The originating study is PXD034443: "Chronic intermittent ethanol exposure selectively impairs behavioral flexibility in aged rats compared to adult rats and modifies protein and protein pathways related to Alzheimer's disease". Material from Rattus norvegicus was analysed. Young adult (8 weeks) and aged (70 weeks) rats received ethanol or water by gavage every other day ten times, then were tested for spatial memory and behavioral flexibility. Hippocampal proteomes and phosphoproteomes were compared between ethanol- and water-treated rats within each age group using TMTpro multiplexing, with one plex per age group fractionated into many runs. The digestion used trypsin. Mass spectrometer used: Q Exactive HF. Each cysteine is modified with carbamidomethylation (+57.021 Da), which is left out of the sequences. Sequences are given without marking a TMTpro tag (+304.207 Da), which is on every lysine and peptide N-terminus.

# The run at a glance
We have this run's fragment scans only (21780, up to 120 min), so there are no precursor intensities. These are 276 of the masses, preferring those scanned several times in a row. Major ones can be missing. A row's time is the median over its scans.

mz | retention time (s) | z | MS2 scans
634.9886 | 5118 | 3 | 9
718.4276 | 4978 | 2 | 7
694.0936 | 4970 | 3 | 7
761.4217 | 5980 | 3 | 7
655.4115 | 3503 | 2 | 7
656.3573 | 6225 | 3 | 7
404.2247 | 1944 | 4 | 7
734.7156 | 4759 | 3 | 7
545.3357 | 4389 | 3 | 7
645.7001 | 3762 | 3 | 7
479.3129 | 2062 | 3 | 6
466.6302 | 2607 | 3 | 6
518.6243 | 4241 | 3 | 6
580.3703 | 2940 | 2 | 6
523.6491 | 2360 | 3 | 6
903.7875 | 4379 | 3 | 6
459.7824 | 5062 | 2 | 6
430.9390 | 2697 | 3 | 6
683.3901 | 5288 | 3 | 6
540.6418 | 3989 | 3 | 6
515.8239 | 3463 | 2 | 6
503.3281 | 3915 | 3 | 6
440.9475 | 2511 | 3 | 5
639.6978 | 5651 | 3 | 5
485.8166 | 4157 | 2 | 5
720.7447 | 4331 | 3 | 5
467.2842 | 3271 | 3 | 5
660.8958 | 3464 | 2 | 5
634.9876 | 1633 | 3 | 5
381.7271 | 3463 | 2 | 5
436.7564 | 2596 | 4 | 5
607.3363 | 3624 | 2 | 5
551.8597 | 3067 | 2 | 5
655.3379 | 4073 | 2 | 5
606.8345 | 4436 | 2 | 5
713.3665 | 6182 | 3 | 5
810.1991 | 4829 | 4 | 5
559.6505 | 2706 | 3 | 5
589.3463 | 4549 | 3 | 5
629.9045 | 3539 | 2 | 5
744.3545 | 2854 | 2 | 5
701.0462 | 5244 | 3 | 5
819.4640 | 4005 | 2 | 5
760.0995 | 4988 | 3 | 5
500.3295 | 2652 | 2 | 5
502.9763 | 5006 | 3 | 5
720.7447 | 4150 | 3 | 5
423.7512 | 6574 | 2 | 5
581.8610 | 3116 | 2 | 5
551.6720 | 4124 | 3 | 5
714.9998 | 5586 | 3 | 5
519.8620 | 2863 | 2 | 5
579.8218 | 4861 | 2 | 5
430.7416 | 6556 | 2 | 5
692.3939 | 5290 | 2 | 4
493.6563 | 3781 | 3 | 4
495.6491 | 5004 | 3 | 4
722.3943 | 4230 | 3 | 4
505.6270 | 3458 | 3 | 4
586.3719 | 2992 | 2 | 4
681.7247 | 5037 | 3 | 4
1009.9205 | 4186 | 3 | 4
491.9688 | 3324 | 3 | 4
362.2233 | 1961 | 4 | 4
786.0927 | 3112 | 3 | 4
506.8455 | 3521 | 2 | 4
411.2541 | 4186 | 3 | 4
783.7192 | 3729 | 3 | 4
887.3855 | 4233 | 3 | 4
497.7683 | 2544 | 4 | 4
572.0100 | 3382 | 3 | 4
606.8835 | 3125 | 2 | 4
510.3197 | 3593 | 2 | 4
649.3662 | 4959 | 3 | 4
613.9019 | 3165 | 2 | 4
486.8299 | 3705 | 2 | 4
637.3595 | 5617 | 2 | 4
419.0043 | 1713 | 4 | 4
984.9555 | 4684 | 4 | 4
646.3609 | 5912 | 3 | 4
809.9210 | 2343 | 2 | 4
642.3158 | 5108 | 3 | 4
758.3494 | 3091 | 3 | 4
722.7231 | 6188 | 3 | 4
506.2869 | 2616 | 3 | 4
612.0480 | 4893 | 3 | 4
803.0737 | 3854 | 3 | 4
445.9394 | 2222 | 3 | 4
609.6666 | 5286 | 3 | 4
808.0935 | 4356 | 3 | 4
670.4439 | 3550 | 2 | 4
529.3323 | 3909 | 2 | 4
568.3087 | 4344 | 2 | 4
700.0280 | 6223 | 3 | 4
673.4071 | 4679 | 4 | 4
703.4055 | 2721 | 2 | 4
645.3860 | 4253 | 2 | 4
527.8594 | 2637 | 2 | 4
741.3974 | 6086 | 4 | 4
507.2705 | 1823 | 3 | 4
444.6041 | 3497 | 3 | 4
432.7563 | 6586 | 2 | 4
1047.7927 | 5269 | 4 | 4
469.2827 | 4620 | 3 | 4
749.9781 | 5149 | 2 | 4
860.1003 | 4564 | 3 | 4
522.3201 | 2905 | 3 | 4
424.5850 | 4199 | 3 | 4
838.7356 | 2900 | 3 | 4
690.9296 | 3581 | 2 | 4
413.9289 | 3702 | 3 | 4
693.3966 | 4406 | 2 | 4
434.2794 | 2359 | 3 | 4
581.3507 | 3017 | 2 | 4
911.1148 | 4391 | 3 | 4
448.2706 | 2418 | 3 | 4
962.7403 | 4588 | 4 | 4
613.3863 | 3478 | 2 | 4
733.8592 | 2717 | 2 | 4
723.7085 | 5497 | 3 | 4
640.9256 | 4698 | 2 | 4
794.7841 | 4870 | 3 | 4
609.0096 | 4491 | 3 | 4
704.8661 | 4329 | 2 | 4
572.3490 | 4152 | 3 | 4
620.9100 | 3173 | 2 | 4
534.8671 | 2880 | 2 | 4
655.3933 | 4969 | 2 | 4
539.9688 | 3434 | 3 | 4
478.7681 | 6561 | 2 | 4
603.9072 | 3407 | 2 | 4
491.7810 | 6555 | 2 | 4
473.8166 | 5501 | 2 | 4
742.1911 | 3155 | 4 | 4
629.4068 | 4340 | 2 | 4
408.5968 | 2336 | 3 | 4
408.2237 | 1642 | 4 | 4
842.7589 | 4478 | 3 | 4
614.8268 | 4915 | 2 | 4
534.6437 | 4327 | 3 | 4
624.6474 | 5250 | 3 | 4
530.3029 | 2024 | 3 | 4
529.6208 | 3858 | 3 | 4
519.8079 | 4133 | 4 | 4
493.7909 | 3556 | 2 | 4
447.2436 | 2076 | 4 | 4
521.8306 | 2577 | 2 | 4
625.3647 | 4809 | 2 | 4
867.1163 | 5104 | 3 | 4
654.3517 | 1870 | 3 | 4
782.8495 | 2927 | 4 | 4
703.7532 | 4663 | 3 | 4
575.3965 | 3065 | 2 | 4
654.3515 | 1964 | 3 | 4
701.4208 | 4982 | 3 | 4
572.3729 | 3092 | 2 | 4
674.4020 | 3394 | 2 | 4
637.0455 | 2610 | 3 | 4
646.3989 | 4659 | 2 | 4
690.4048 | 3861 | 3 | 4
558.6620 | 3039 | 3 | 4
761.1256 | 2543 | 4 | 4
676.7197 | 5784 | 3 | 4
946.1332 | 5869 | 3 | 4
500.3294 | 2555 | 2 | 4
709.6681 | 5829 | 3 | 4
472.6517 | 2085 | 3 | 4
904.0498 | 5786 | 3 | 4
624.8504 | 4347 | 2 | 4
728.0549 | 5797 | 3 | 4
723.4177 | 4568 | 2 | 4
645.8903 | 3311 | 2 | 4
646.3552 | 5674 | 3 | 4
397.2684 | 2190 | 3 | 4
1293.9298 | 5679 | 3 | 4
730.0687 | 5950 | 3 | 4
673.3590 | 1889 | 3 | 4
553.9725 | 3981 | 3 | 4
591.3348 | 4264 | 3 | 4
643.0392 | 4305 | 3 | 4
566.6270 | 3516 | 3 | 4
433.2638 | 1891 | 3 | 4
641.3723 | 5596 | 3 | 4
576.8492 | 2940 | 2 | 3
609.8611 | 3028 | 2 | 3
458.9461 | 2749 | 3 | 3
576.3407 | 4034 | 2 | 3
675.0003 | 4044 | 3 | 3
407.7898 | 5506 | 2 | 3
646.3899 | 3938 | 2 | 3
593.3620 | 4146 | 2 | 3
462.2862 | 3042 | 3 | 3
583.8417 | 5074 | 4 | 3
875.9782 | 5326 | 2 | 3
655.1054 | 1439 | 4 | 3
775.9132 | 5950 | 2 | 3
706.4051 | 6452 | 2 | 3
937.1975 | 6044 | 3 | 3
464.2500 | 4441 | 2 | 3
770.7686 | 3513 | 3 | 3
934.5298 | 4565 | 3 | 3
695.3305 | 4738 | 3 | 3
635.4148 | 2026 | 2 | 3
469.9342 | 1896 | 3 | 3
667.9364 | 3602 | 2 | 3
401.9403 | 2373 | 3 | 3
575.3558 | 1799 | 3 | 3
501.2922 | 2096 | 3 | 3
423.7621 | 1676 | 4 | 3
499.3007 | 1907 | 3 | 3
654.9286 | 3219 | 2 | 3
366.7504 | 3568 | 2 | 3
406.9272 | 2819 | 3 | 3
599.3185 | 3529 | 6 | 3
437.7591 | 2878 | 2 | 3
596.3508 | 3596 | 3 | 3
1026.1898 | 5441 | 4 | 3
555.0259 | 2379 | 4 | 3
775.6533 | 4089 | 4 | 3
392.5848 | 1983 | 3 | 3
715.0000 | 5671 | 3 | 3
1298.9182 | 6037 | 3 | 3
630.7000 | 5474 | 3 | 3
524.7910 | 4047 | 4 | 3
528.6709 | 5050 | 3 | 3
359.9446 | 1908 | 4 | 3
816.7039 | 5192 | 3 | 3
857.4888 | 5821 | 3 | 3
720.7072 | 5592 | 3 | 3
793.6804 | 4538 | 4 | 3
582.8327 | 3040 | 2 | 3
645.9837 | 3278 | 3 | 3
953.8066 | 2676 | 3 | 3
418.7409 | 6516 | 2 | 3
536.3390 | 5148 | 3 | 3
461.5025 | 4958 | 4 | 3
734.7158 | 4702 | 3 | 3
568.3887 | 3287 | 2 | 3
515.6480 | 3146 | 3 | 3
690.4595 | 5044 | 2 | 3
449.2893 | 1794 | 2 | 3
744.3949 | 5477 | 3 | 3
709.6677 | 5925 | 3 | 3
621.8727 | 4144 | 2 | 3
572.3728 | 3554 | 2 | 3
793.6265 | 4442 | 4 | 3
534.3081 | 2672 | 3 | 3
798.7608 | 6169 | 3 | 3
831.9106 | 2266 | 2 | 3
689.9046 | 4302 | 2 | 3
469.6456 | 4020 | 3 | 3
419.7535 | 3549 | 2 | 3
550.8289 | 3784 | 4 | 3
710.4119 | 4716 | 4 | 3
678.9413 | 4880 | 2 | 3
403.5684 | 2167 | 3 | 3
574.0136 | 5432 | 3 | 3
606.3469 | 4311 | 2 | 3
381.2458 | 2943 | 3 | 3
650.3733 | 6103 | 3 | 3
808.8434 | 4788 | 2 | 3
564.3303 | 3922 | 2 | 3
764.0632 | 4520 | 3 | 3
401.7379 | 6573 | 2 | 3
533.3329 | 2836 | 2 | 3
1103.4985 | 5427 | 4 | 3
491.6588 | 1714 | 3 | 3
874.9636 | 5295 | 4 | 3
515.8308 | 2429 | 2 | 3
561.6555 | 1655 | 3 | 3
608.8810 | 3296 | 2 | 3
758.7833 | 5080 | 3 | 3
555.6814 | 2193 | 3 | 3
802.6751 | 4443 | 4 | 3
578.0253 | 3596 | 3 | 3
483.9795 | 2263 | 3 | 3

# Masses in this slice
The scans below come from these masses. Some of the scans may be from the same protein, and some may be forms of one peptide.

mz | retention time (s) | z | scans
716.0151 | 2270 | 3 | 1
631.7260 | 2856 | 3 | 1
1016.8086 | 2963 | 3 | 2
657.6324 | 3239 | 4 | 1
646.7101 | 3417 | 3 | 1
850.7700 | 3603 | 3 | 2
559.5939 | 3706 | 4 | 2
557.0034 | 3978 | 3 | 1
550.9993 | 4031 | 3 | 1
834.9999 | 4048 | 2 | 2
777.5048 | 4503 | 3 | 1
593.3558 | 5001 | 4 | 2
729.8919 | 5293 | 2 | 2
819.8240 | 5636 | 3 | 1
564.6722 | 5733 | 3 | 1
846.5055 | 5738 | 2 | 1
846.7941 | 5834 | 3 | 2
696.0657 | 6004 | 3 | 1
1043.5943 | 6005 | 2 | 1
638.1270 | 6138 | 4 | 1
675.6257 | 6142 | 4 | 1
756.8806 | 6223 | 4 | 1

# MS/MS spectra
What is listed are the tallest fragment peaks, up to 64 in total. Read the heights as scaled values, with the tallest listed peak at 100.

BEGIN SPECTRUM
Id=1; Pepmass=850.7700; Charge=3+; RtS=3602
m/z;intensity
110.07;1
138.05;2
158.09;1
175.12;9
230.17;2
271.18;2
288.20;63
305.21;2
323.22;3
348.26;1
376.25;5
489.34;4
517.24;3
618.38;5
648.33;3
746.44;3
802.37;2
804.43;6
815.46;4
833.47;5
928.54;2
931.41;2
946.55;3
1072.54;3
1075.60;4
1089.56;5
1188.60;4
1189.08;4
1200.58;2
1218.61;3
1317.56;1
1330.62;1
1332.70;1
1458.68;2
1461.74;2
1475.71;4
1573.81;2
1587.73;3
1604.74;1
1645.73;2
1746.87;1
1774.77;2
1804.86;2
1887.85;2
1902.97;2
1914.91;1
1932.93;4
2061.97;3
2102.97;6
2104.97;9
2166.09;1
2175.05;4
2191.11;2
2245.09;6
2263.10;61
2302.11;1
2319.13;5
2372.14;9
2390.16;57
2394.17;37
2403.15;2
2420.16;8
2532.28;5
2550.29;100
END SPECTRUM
Leading candidate: AIEQSIEQEEGLN(deam)RSSADLR
Probability correct: 98%
Source protein: Syntaxin-1B (Stx1b, P61265)
Ions assigned:
ion	m/z
y1	175.12
y2	288.20
y6	648.33
y7	804.43
y10	1089.56
y11	1218.61
y13	1475.71
y14	1604.74
y16	1804.86
y17	1932.93
y18	2061.97
y19	2175.05
b1	376.25
b2	489.34
b3	618.38
b4	746.44
b5	833.47
b6	946.55
b7	1075.60
b9	1332.70
b10	1461.74
b13	1746.87
b14	1902.97
b18	2263.10
b19++	1188.60
y1-NH3	158.09
y2-NH3	271.18
y10-NH3	1072.54
y12-NH3	1330.62
y13-NH3	1458.68
y14-NH3	1587.73
y17-H2O	1914.91
b5-H2O	815.46
b6-H2O	928.54
b18-H2O	2245.09
a1	348.26
precursor	2550.29
tag ion	305.21

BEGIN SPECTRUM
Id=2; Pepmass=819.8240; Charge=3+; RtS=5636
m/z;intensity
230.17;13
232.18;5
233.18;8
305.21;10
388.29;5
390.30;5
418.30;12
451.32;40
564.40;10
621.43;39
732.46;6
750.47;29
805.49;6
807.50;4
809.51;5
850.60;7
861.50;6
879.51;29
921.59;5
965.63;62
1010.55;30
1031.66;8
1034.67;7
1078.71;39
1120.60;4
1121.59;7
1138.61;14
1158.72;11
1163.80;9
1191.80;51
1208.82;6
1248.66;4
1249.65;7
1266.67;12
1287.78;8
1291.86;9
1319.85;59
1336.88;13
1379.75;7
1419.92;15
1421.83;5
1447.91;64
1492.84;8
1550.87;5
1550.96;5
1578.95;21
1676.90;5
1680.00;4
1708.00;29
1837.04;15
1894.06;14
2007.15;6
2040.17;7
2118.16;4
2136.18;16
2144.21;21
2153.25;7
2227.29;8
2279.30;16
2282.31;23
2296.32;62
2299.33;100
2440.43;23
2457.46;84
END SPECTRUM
Leading candidate: IKDLLQQMEEGLK
Probability correct: 99%
Source protein: RCG52346, isoform CRA_b (rCG_52346, A6K128)
Ions assigned:
ion	m/z
y1	451.32
y2	564.40
y3	621.43
y4	750.47
y5	879.51
y6	1010.55
y7	1138.61
y8	1266.67
y9	1379.75
y10	1492.84
y12	2040.17
b1	418.30
b2	850.60
b3	965.63
b4	1078.71
b5	1191.80
b6	1319.85
b7	1447.91
b8	1578.95
b9	1708.00
b10	1837.04
b11	1894.06
b12	2007.15
y4-H2O	732.46
y5-H2O	861.50
y7-H2O	1120.60
y7-NH3	1121.59
y8-H2O	1248.66
y8-NH3	1249.65
a1	390.30
a5	1163.80
a6	1291.86
a7	1419.92
a8	1550.96
a9	1680.00
precursor	2457.46
tag ion	305.21

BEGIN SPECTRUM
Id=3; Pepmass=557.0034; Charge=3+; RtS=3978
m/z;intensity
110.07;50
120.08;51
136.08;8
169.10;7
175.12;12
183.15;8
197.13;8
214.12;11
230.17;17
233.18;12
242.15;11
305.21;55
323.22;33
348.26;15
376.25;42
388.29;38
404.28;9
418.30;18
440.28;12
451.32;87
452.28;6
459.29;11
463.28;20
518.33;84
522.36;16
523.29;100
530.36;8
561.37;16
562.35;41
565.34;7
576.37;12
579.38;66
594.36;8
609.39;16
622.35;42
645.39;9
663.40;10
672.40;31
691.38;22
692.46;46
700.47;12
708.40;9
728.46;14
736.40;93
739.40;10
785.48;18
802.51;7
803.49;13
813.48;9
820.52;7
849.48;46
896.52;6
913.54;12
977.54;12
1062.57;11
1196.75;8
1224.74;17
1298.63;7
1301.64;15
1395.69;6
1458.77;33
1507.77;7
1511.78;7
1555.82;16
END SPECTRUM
Leading candidate: VNPIQGFSAK
Probability correct: 99%
Source protein: Cytochrome c oxidase subunit 4 isoform 1, mitochondrial (Cox4i1, P10888)
Ions assigned:
ion	m/z
y1	451.32
y2	522.36
y3	609.39
y5	813.48
b1	404.28
b2	518.33
b4	728.46
b6	913.54
b6-NH3	896.52
a4	700.47
immonium F	120.08
tag ion	305.21
Likely co-fragmented peptide: AM(ox)VNLQIQK (3+), giving b2 523.29, y2 579.38, b3 622.35, y3 692.46, b4 736.40, y4 820.52, b5 849.48, b6 977.54

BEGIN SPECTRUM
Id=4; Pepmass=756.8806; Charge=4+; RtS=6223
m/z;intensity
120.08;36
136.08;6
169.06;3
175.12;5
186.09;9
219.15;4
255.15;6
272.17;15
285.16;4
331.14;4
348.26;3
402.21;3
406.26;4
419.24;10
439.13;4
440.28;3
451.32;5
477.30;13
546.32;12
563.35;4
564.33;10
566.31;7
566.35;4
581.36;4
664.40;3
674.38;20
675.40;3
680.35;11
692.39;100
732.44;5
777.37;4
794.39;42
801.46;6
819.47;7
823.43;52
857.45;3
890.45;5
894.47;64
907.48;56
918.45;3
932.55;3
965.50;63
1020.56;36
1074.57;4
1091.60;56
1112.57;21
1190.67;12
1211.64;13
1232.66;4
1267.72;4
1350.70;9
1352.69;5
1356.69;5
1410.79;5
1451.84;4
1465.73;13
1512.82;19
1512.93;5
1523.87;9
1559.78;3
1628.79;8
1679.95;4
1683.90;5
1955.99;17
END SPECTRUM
Leading candidate: TASQMAAFVGQYDCVAIINNFFPR
Probability correct: 99%
Source protein: Ankyrin repeat and MYND domain-containing protein 2 (Ankmy2, A0A0G2K8N6)
Ions assigned:
ion	m/z
y1	175.12
y2	272.17
y3	419.24
y4	566.31
y5	680.35
y6	794.39
y7	907.48
y8	1020.56
y9	1091.60
y10	1190.67
y11	1350.70
y12	1465.73
y13	1628.79
b1	406.26
b2	477.30
b3	564.33
b4	692.39
b5	823.43
b6	894.47
b7	965.50
b8	1112.57
b9	1211.64
b12	1559.78
y2-NH3	255.15
y3-NH3	402.21
y6-NH3	777.37
y7-NH3	890.45
y9-NH3	1074.57
b3-H2O	546.32
b4-H2O	674.38
int(GQ)	186.09
int(VGQ)	285.16
int(QMA)	331.14
int(YDC)	439.13
immonium F	120.08
immonium Y	136.08

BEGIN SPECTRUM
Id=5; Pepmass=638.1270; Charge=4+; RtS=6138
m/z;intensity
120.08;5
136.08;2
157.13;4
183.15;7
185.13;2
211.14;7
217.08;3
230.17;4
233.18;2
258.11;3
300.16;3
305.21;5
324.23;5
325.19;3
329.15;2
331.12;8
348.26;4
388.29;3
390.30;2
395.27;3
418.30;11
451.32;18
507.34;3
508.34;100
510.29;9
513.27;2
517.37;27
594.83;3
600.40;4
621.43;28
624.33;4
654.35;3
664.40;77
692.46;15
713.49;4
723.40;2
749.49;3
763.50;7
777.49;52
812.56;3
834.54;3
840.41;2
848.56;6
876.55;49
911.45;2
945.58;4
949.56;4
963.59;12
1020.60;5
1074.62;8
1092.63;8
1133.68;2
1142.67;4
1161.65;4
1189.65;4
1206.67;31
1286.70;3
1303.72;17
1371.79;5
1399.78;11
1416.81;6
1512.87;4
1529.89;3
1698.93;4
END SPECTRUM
Leading candidate: IVM(ox)LVSENPLLADAAALGK
Probability correct: 99%
Source protein: Ankyrin repeat and MYND domain-containing protein 2 (Ankmy2, A0A0G2K8N6)
Ions assigned:
ion	m/z
y1	451.32
y2	508.34
y3	621.43
y4	692.46
y5	763.50
y6	834.54
y7	949.56
y8	1020.60
y9	1133.68
b1	418.30
b2	517.37
b3	664.40
b4	777.49
b5	876.55
b6	963.59
b7	1092.63
b8	1206.67
b9	1303.72
b10	1416.81
b11	1529.89
b3-CH4SO	600.40
b4-CH4SO	713.49
b5-CH4SO	812.56
b6-H2O	945.58
b7-H2O	1074.62
b8-CH4SO	1142.67
b8-NH3	1189.65
b9-NH3	1286.70
b10-NH3	1399.78
b11-NH3	1512.87
b13-NH3	1698.93
a1	390.30
a4	749.49
a5	848.56
int(LA-CO)	157.13
int(PL-CO)	183.15
int(LA)	185.13
int(PL)	211.14
int(SE)	217.08
int(ADA)	258.11
int(LAD)	300.16
int(PLL)	324.23
int(NPL)	325.19
int(ADAA)	329.15
int(SEN)	331.12
int(PLLA)	395.27
int(PLLAD)	510.29
tag ion	305.21

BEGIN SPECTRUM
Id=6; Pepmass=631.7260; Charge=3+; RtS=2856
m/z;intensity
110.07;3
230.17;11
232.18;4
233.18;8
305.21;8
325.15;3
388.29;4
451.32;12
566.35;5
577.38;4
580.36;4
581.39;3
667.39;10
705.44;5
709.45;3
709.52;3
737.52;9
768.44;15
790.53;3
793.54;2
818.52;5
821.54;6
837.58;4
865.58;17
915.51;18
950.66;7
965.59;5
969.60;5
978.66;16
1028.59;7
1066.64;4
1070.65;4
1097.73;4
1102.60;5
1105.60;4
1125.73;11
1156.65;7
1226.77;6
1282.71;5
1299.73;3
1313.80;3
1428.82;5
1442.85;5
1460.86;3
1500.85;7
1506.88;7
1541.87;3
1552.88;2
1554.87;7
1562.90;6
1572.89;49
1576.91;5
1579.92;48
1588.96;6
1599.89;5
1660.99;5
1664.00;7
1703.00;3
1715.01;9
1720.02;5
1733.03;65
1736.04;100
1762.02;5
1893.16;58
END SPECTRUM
Leading candidate: KQIFTSEK
Probability correct: 99%
Source protein: Stalled ribosome sensor GCN1 (Gcn1, F1LRI5)
Ions assigned:
ion	m/z
y1	451.32
y2	580.36
y3	667.39
y4	768.44
y5	915.51
y6	1028.59
y7	1156.65
b1	737.52
b2	865.58
b3	978.66
b4	1125.73
b5	1226.77
b6	1313.80
b7	1442.85
a1	709.52
a2	837.58
a3	950.66
a4	1097.73
precursor	1893.16
tag ion	305.21

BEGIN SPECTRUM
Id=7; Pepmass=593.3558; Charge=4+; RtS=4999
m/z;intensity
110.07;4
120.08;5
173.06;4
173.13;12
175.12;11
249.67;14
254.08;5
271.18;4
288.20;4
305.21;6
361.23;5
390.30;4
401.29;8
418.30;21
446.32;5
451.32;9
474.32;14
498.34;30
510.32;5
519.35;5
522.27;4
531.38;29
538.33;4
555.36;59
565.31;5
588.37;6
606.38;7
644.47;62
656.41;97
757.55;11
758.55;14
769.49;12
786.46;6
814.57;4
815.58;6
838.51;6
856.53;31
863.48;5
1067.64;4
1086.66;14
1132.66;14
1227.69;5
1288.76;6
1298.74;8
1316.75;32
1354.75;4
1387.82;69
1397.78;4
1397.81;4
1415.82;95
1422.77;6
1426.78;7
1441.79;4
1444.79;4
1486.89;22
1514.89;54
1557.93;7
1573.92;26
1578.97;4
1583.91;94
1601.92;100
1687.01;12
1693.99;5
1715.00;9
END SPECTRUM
Leading candidate: LTSADALRPSVVSITGPLIR
Probability correct: 99%
Source protein: Stalled ribosome sensor GCN1 (Gcn1, F1LRI5)
Ions assigned:
ion	m/z
y1	175.12
y2	288.20
y3	401.29
y4	498.34
y4++	249.67
y5	555.36
y6	656.41
y7	769.49
y8	856.53
y15	1578.97
y16	1693.99
b1	418.30
b2	519.35
b3	606.38
b6	863.48
b8	1132.66
b10	1316.75
b11	1415.82
b12	1514.89
b13	1601.92
b14	1715.00
y2-NH3	271.18
y5-NH3	538.33
y8-H2O	838.51
b3-H2O	588.37
b10-H2O	1298.74
b11-H2O	1397.81
b13-H2O	1583.91
a1	390.30
a10	1288.76
a11	1387.82
a12	1486.89
a13	1573.92
a14	1687.01
tag ion	305.21

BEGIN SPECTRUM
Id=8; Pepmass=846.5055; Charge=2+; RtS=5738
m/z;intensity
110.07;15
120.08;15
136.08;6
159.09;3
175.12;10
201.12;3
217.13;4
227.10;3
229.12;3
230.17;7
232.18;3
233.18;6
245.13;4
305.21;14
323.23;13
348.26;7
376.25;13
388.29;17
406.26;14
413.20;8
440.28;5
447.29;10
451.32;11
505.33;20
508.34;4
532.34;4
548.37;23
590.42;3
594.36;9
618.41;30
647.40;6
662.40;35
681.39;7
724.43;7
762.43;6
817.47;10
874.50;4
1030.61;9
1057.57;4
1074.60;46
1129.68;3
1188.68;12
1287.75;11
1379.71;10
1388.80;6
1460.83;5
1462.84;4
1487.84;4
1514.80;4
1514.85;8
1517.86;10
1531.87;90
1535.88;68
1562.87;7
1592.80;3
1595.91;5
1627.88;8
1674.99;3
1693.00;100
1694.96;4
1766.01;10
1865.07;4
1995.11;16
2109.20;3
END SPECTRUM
Leading candidate: TVIPSLDVFQLR
Probability correct: 99%
Source protein: Phosphatidylinositol transfer protein, membrane-associated 2 (Pitpnm2, A0A8I6AUE0)
Ions assigned:
ion	m/z
y1	175.12
y5	662.40
y9	1074.60
b1	406.26
b2	505.33
b3	618.41
b7	1030.61
b8	1129.68
y9-NH3	1057.57
a3	590.42
int(PSLD)	413.20
immonium F	120.08
tag ion	305.21

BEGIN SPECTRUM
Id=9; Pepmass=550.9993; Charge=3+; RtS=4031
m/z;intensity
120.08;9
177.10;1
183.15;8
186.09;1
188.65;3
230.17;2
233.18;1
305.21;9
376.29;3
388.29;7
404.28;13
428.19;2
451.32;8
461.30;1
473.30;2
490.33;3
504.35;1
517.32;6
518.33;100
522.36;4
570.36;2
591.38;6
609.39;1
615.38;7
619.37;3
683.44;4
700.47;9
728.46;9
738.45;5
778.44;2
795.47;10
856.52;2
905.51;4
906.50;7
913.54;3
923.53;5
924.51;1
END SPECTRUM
Relative to scan 3, the neutral mass is about 18.01 Da lighter. The peaks in common include scan 3's b1, b2, b4, b6, y1 and y2. Moved by the same mass: scan 3's y3 to 591.38, y5 to 795.47.
Leading candidate: VNPIQGFS(-h2o)AK
Probability correct: 85%
Source protein: Cytochrome c oxidase subunit 4 isoform 1, mitochondrial (Cox4i1, P10888)
Ions assigned:
ion	m/z
y1	451.32
y2	522.36
y3	591.38
y4	738.45
y5	795.47
y6	923.53
b1	404.28
b2	518.33
b3	615.38
b4	728.46
b5	856.52
b6	913.54
y2-H2O	504.35
y5-NH3	778.44
y6-H2O	905.51
y6-NH3	906.50
a1	376.29
a2	490.33
a4	700.47
int(QG)	186.09
immonium F	120.08
tag ion	305.21

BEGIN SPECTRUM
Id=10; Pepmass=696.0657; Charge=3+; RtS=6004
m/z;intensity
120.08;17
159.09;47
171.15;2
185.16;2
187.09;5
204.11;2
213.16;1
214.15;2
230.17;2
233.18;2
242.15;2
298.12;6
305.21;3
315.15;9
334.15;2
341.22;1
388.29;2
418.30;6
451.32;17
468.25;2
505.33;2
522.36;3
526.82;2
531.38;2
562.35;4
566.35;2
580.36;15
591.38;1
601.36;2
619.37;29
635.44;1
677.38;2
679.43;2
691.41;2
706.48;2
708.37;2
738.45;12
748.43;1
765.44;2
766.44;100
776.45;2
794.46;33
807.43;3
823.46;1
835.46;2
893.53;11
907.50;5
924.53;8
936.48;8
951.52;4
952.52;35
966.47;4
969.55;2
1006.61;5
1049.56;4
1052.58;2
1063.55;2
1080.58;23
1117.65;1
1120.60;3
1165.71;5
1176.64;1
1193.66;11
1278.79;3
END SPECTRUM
Leading candidate: LSNFWQLVVDEK
Probability correct: 99%
Source protein: Stalled ribosome sensor GCN1 (Gcn1, F1LRI5)
Ions assigned:
ion	m/z
y1	451.32
y2	580.36
y4	794.46
y5	893.53
y6	1006.61
b1	418.30
b2	505.33
b3	619.37
b4	766.44
b5	952.52
b6	1080.58
b7	1193.66
y2-H2O	562.35
y3-H2O	677.38
y4-H2O	776.45
y7-NH3	1117.65
b3-H2O	601.36
b4-H2O	748.43
b6-NH3	1063.55
b7-NH3	1176.64
a3	591.38
a4	738.45
a5	924.53
a6	1052.58
int(LV-CO)	185.16
int(LV)	213.16
int(QL-CO)	214.15
int(QL)	242.15
int(WQ)	315.15
int(FW)	334.15
int(QLV)	341.22
immonium F	120.08
immonium W	159.09
tag ion	305.21

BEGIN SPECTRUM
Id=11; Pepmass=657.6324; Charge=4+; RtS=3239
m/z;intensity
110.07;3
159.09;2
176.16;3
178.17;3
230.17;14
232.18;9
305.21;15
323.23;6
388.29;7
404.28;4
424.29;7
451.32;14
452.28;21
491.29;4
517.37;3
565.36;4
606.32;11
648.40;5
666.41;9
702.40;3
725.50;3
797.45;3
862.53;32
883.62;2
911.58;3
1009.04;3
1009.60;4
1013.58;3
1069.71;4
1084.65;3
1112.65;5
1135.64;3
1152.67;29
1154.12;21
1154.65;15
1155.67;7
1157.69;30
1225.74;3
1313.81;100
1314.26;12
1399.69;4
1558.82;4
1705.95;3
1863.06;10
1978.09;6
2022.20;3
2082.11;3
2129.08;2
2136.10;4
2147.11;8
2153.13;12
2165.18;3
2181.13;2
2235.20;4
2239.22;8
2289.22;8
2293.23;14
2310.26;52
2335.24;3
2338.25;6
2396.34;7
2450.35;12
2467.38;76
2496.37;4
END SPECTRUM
Leading candidate: WDYNKNEWKK
Probability correct: 90%
Source protein: Cytochrome c oxidase subunit 4 isoform 1, mitochondrial (Cox4i1, P10888)
Ions assigned:
ion	m/z
y1	451.32
y2	883.62
y3	1069.71
y8	2022.20
b1	491.29
b2	606.32
b7	1558.82
precursor++	1314.26
immonium W	159.09
tag ion	305.21

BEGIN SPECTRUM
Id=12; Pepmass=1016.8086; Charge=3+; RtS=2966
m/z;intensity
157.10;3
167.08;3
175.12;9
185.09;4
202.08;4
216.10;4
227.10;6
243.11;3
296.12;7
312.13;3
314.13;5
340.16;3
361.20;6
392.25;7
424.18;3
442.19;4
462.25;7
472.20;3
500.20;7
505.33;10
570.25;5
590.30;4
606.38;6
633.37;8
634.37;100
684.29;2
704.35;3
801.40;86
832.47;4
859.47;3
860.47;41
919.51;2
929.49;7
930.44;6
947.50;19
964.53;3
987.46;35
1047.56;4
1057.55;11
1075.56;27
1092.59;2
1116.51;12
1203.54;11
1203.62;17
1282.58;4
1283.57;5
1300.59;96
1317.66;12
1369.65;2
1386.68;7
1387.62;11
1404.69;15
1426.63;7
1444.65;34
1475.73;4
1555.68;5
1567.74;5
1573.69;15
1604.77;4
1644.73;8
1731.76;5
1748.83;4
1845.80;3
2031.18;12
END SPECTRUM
Leading candidate: SLEPESQQNSAEGSPSEGEPNQTWR
Probability correct: 99%
Source protein: HID1 domain containing (Hid1, D4A0C3)
Ions assigned:
ion	m/z
y1	175.12
y2	361.20
y3	462.25
y4	590.30
y5	704.35
y6	801.40
y7	930.44
y8	987.46
y9	1116.51
y10	1203.54
y11	1300.59
y12	1387.62
y13	1444.65
y14	1573.69
y15	1644.73
y16	1731.76
y17	1845.80
b1	392.25
b2	505.33
b3	634.37
b5	860.47
b6	947.50
b7	1075.56
b8	1203.62
b9	1317.66
b10	1404.69
b11	1475.73
b12	1604.77
b14	1748.83
y11-H2O	1282.58
y11-NH3	1283.57
y13-H2O	1426.63
y14-H2O	1555.68
b6-H2O	929.49
b7-H2O	1057.55
b10-H2O	1386.68
a3	606.38
a5	832.47
a6	919.51
a7	1047.56
int(SP-CO)	157.10
int(SP-H2O)	167.08
int(SP)	185.09
int(NS)	202.08
int(SQ)	216.10
int(EP)	227.10
int(QN)	243.11
int(PES-H2O)	296.12
int(PES)	314.13
int(PNQ)	340.16
int(PESQ)	442.19
int(PSEGE)	500.20
int(PESQQ)	570.25
int(PESQQN)	684.29

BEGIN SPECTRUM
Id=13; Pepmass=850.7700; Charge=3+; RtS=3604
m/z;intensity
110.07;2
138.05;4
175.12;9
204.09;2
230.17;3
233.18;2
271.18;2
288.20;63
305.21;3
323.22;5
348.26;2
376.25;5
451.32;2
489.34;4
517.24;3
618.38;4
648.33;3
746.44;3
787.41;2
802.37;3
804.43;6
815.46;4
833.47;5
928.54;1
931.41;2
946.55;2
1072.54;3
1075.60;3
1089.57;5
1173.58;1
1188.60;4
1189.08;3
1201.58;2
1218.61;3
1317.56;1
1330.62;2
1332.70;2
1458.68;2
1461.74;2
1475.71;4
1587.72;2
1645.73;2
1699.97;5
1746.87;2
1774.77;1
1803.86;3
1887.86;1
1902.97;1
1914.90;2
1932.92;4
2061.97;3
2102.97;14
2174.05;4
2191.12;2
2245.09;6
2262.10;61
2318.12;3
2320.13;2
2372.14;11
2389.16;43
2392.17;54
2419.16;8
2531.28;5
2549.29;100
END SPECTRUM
Same precursor as scan 1 and at about the same time. The peaks in common include scan 1's y2, y6, y7, y10, y11, y13, y17 and y18.
Leading candidate: AIEQSIEQEEGLN(deam)RSSADLR
Probability correct: 98%
Source protein: Syntaxin-1B (Stx1b, P61265)
Ions assigned:
ion	m/z
y1	175.12
y2	288.20
y6	648.33
y7	804.43
y10	1089.57
y11	1218.61
y13	1475.71
y17	1932.92
y18	2061.97
b1	376.25
b2	489.34
b3	618.38
b4	746.44
b5	833.47
b6	946.55
b7	1075.60
b9	1332.70
b10	1461.74
b13	1746.87
b14	1902.97
b19++	1188.60
y2-NH3	271.18
y7-NH3	787.41
y10-NH3	1072.54
y11-NH3	1201.58
y12-NH3	1330.62
y13-NH3	1458.68
y14-NH3	1587.72
y17-H2O	1914.90
b5-H2O	815.46
b6-H2O	928.54
b18-H2O	2245.09
a1	348.26
tag ion	305.21

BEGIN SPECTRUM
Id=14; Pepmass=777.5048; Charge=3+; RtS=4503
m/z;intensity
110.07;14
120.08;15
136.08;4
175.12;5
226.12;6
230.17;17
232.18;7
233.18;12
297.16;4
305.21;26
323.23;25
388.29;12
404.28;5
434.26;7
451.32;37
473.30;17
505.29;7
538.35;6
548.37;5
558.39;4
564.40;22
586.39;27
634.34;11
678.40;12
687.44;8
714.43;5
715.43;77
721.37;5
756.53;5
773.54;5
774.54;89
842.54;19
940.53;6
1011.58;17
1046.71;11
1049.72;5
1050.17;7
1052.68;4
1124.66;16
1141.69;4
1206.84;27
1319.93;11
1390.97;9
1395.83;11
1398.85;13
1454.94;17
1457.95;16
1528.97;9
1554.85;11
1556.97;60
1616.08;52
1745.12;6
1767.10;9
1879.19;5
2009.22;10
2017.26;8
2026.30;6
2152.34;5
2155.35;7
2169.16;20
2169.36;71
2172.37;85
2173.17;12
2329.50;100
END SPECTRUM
Leading candidate: PALEPQAIKPILK
Probability correct: 99%
Source protein: Stalled ribosome sensor GCN1 (Gcn1, F1LRI5)
Ions assigned:
ion	m/z
y1	451.32
y2	564.40
y4	774.54
y5	1206.84
y6	1319.93
y7	1390.97
y9	1616.08
y10	1745.12
b2	473.30
b3	586.39
b4	715.43
b7	1011.58
b8	1124.66
b9	1556.97
b11	1767.10
y4-H2O	756.53
a3	558.39
a4	687.44
a9	1528.97
int(PQ)	226.12
int(PQA)	297.16
int(PQAIK)	842.54
tag ion	305.21

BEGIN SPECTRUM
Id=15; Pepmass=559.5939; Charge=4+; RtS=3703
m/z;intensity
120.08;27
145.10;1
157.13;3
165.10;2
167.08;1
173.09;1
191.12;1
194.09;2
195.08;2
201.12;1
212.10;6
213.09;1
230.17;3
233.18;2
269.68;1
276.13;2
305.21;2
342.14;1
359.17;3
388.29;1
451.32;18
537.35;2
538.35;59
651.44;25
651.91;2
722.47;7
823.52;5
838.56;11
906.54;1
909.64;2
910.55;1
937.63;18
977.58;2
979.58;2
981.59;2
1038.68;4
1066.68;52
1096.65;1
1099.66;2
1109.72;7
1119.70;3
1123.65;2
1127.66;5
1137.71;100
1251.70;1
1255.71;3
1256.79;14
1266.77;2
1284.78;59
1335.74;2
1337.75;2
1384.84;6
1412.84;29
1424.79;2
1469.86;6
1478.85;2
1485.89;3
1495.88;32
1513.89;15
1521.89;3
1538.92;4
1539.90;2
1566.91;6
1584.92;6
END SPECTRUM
Leading candidate: TKVEAFQTAISK
Probability correct: 99%
Source protein: Proteasome activator complex subunit 2 (Psme2, Q63798)
Ions assigned:
ion	m/z
y1	451.32
y2	538.35
y2++	269.68
y3	651.44
y4	722.47
y5	823.52
b2	838.56
b3	937.63
b4	1066.68
b5	1137.71
b6	1284.78
b7	1412.84
b8	1513.89
b9	1584.92
y11-H2O++	906.54
b5-H2O	1119.70
b6-H2O	1266.77
b8-H2O	1495.88
b9-H2O	1566.91
a3	909.64
a4	1038.68
a5	1109.72
a6	1256.79
a7	1384.84
a8	1485.89
int(TA-CO)	145.10
int(TA)	173.09
int(IS)	201.12
int(FQ)	276.13
immonium F	120.08
tag ion	305.21

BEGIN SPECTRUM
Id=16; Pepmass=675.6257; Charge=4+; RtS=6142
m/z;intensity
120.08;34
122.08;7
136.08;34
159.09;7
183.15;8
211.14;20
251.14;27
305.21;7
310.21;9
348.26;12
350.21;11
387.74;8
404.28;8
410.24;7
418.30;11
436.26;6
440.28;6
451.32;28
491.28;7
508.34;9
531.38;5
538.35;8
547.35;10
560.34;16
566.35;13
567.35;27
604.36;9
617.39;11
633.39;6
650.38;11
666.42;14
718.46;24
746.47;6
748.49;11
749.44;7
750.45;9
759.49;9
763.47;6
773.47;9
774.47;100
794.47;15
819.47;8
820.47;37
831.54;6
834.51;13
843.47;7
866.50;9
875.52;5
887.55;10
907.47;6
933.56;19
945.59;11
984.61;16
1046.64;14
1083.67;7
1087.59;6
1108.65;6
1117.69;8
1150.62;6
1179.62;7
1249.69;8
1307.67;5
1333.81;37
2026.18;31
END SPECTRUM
Leading candidate: VYVQQNNVENVYNLGLIIFR
Probability correct: 99%
Source protein: Cullin-3 (Cul3, B5DF89)
Ions assigned:
ion	m/z
y6	718.46
y7	831.54
y8	945.59
y9	1108.65
y10++	604.36
b1	404.28
b2	567.35
b3	666.42
b4	794.47
b7	1150.62
b8	1249.69
immonium F	120.08
immonium Y	136.08
tag ion	305.21

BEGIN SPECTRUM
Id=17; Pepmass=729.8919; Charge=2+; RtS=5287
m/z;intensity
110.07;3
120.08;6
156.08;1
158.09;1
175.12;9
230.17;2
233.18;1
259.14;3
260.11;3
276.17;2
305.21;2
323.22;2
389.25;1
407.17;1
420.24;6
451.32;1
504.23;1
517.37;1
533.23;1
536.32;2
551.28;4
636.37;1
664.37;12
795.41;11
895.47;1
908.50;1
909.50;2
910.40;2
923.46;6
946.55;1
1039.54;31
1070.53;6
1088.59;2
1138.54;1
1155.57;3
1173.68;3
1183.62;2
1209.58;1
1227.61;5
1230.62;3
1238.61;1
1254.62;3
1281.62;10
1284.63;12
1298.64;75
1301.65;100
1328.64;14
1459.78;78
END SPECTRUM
Leading candidate: DMIMQFITR
Probability correct: 99%
Source protein: Dynamin-3 (Dnm3, Q08877)
Ions assigned:
ion	m/z
y1	175.12
y2	276.17
y3	389.25
y4	536.32
y7	908.50
y8	1039.54
b1	420.24
b2	551.28
b3	664.37
b4	795.41
b5	923.46
b6	1070.53
b7	1183.62
y1-NH3	158.09
y2-NH3	259.14
a3	636.37
a5	895.47
int(MQF)	407.17
int(MIMQ)	504.23
immonium F	120.08
tag ion	305.21

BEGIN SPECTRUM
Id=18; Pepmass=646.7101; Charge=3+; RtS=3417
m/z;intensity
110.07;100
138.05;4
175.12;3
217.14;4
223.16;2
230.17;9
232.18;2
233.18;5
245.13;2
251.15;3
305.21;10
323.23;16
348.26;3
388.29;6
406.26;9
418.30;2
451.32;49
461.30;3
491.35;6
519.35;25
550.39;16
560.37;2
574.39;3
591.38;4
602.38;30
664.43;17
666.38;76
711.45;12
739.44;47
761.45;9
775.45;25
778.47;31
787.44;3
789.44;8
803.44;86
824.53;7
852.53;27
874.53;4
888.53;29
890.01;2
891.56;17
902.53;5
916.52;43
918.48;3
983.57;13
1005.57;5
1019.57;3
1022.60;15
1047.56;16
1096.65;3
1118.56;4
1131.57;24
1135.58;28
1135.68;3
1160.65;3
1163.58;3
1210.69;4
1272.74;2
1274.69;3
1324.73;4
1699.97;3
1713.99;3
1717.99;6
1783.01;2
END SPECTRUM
Leading candidate: TIM(ox)HLMINNVK
Probability correct: 99%
Source protein: Dynamin-3 (Dnm3, Q08877)
Ions assigned:
ion	m/z
y1	451.32
y2	550.39
y3	664.43
y4	778.47
y5	891.56
y6	1022.60
y7	1135.68
y8	1272.74
b1	406.26
b2	519.35
b3	666.38
b4	803.44
b5	916.52
b6	1047.56
b7	1160.65
b8	1274.69
y4-NH3	761.45
y5-NH3	874.53
y6-NH3	1005.57
b3-CH4SO	602.38
b4-CH4SO	739.44
b5-CH4SO	852.53
b6-CH4SO	983.57
b7-CH4SO	1096.65
b8-CH4SO	1210.69
b9-CH4SO	1324.73
a2	491.35
a4	775.45
a5	888.53
a6	1019.57
int(LM-CO)	217.14
int(HL-CO)	223.16
int(LM)	245.13
int(HL)	251.15
immonium H	110.07
tag ion	305.21

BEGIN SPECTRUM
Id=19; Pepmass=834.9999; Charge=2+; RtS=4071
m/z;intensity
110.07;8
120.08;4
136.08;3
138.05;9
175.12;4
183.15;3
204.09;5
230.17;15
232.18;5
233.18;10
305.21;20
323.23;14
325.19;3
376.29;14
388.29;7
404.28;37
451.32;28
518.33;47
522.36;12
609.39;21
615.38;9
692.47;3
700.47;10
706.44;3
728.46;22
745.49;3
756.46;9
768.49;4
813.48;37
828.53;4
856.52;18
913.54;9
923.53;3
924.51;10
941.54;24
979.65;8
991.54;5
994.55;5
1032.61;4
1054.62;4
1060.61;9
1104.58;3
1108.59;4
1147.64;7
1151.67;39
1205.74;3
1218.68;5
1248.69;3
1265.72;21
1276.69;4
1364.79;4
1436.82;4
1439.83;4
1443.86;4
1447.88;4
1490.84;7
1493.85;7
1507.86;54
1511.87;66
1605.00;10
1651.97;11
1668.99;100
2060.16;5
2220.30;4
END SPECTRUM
Same neutral mass as scan 3, at another charge, but 2 min later. Shared peaks include scan 3's b1, b2, b4, b6, y1, y2, y3 and y5.
Leading candidate: VNPIQGFSAK
Probability correct: 99%
Source protein: Cytochrome c oxidase subunit 4 isoform 1, mitochondrial (Cox4i1, P10888)
Ions assigned:
ion	m/z
y1	451.32
y2	522.36
y3	609.39
y4	756.46
y5	813.48
y6	941.54
y7	1054.62
y8	1151.67
y9	1265.72
b1	404.28
b2	518.33
b3	615.38
b4	728.46
b5	856.52
b6	913.54
b7	1060.61
b8	1147.64
b9	1218.68
y6-H2O	923.53
y6-NH3	924.51
y9-NH3	1248.69
a1	376.29
a4	700.47
a5	828.53
a7	1032.61
precursor	1668.99
int(NPI)	325.19
immonium F	120.08
tag ion	305.21

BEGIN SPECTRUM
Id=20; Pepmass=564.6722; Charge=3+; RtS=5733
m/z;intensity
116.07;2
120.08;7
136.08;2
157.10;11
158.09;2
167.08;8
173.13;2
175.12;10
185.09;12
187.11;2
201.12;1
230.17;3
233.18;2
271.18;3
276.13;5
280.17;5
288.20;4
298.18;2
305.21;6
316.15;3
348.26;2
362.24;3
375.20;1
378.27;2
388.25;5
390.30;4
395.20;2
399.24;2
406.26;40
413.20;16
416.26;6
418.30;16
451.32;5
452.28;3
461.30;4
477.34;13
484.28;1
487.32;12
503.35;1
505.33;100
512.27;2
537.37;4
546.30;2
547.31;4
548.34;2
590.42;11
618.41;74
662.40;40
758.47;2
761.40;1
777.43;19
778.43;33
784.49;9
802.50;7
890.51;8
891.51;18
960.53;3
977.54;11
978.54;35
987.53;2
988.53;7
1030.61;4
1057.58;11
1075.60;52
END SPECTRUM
The same neutral mass as scan 8, in a different charge state and at about the same time. Shared peaks include that scan's b1, b2, b3, b7, y1 and y5.
Leading candidate: TVIPSLDVFQLR
Probability correct: 99%
Source protein: Phosphatidylinositol transfer protein, membrane-associated 2 (Pitpnm2, A0A8I6AUE0)
Ions assigned:
ion	m/z
y1	175.12
y2	288.20
y3	416.26
y5	662.40
y6	777.43
y7	890.51
y8	977.54
b1	406.26
b2	505.33
b3	618.41
b5	802.50
b7	1030.61
y1-NH3	158.09
y2-NH3	271.18
y3-NH3	399.24
y4-NH3	546.30
b2-H2O	487.32
b5-H2O	784.49
a1	378.27
a2	477.34
a3	590.42
int(PS-CO)	157.10
int(PS-H2O)	167.08
int(SL-CO)	173.13
int(PS)	185.09
int(SL)	201.12
int(FQ)	276.13
int(IPS-H2O)	280.17
int(IPS)	298.18
int(SLD)	316.15
int(VFQ)	375.20
int(PSLD)	413.20
int(PSLDV)	512.27
immonium F	120.08
tag ion	305.21

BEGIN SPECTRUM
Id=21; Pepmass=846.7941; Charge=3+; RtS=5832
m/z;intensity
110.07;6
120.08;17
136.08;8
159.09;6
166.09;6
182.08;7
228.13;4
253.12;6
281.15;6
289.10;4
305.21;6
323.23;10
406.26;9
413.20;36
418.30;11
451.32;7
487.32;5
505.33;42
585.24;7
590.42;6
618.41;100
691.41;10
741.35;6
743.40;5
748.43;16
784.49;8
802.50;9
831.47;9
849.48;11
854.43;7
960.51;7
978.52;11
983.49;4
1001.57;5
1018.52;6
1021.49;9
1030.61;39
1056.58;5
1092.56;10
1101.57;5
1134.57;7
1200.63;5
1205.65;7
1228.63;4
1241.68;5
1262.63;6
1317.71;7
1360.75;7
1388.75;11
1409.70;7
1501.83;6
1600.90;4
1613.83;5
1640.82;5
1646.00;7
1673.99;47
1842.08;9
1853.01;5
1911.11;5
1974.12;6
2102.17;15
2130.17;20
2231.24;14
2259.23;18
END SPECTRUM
Against scan 8, this peptide measures about 846.36 Da heavier. Recurring here: scan 8's b1, b2, b3 and b7. Moved by the same mass: that scan's y1 to 1021.49 (y8 here).
Leading candidate: TVIPSLDVFQLRPACQQVY
Probability correct: 99%
Source protein: Phosphatidylinositol transfer protein, membrane-associated 2 (Pitpnm2, A0A8I6AUE0)
Ions assigned:
ion	m/z
y1	182.08
y2	281.15
y8	1021.49
y9	1134.57
y10	1262.63
y11	1409.70
b1	406.26
b2	505.33
b3	618.41
b5	802.50
b7	1030.61
b12	1673.99
b14	1842.08
b16	2130.17
b2-H2O	487.32
b5-H2O	784.49
b16-H2O++	1056.58
a3	590.42
a12	1646.00
a16	2102.17
int(QV)	228.13
int(CQ)	289.10
int(PSLD)	413.20
int(PACQQ)	585.24
immonium F	120.08
immonium Y	136.08
tag ion	305.21

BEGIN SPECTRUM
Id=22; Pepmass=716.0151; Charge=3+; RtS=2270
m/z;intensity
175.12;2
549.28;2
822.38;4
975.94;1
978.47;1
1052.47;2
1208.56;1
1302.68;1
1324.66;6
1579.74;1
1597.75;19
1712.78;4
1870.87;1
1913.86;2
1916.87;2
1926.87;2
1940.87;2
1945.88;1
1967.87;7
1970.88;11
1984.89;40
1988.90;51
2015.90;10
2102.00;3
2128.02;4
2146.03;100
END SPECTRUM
Leading candidate: unidentified

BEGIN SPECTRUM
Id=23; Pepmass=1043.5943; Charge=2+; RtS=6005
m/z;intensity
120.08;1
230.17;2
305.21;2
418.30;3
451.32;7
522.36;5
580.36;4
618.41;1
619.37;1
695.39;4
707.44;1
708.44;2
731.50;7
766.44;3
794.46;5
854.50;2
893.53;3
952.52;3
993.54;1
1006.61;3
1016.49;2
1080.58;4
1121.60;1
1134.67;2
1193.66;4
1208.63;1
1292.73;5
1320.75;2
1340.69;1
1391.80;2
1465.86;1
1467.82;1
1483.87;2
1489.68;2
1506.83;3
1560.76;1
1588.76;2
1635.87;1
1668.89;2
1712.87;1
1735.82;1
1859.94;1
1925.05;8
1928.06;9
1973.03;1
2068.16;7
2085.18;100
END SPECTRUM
The same neutral mass as scan 10, in a different charge state and at about the same time. Recurring here: scan 10's b5, b6, b7, y1, y2, y4, y5 and y6.
Leading candidate: LSNFWQLVVDEK
Probability correct: 99%
Source protein: Stalled ribosome sensor GCN1 (Gcn1, F1LRI5)
Ions assigned:
ion	m/z
y1	451.32
y2	580.36
y3	695.39
y4	794.46
y5	893.53
y6	1006.61
y7	1134.67
y8	1320.75
y9	1467.82
y11	1668.89
b1	418.30
b3	619.37
b4	766.44
b5	952.52
b6	1080.58
b7	1193.66
b8	1292.73
b9	1391.80
b10	1506.83
b11	1635.87
immonium F	120.08
tag ion	305.21

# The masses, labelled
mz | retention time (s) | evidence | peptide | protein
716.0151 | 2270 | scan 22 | unlabelled | -
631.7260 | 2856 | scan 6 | KQIFTSEK | Gcn1
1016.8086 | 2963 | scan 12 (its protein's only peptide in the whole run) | SLEPESQQNSAEGSPSEGEPNQTWR | Hid1 (rests on one peptide)
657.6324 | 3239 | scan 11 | WDYNKNEWKK | Cox4i1
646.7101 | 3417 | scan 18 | TIM(ox)HLMINNVK | Dnm3
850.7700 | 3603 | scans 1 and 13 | AIEQSIEQEEGLN(deam)RSSADLR | Stx1b
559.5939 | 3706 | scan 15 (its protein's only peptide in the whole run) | TKVEAFQTAISK | Psme2 (rests on one peptide)
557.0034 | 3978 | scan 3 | VNPIQGFSAK | Cox4i1
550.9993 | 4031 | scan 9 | VNPIQGFS(-h2o)AK | Cox4i1
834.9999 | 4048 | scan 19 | VNPIQGFSAK | Cox4i1
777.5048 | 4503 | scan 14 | PALEPQAIKPILK | Gcn1
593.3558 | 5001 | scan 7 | LTSADALRPSVVSITGPLIR | Gcn1
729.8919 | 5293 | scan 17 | DMIMQFITR | Dnm3
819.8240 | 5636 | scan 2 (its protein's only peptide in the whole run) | IKDLLQQMEEGLK | RCG52346, isoform CRA_b (A6K128) (rests on one peptide)
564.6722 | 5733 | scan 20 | TVIPSLDVFQLR | Pitpnm2
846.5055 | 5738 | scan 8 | TVIPSLDVFQLR | Pitpnm2
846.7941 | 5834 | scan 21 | TVIPSLDVFQLRPACQQVY | Pitpnm2
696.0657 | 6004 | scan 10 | LSNFWQLVVDEK | Gcn1
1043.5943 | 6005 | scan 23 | LSNFWQLVVDEK | Gcn1
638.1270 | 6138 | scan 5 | IVM(ox)LVSENPLLADAAALGK | Ankmy2
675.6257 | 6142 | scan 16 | VYVQQNNVENVYNLGLIIFR | Cul3
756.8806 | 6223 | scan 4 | TASQMAAFVGQYDCVAIINNFFPR | Ankmy2

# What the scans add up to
- Scans 3, 9, 11 and 19: 2 peptides of Cytochrome c oxidase subunit 4 isoform 1, mitochondrial (Cox4i1, P10888). These scans cover residues 150-169 of its 169 residues.
- Scans 4 and 5: 2 peptides of Ankyrin repeat and MYND domain-containing protein 2 (Ankmy2, A0A0G2K8N6). These scans cover residues 115-138 and 178-196 of its 436 residues.
- Scans 6, 7, 10, 14 and 23: 4 peptides of Stalled ribosome sensor GCN1 (Gcn1, F1LRI5). These scans cover residues 510-529, 2293-2312 and 2583-2595 of its 2671 residues.
- Scans 8, 20 and 21: 2 peptides of Phosphatidylinositol transfer protein, membrane-associated 2 (Pitpnm2, A0A8I6AUE0). These scans cover residues 724-742 of its 1385 residues.
- Scans 17 and 18: 2 peptides of Dynamin-3 (Dnm3, Q08877). These scans cover residues 158-166 and 684-694 of its 869 residues.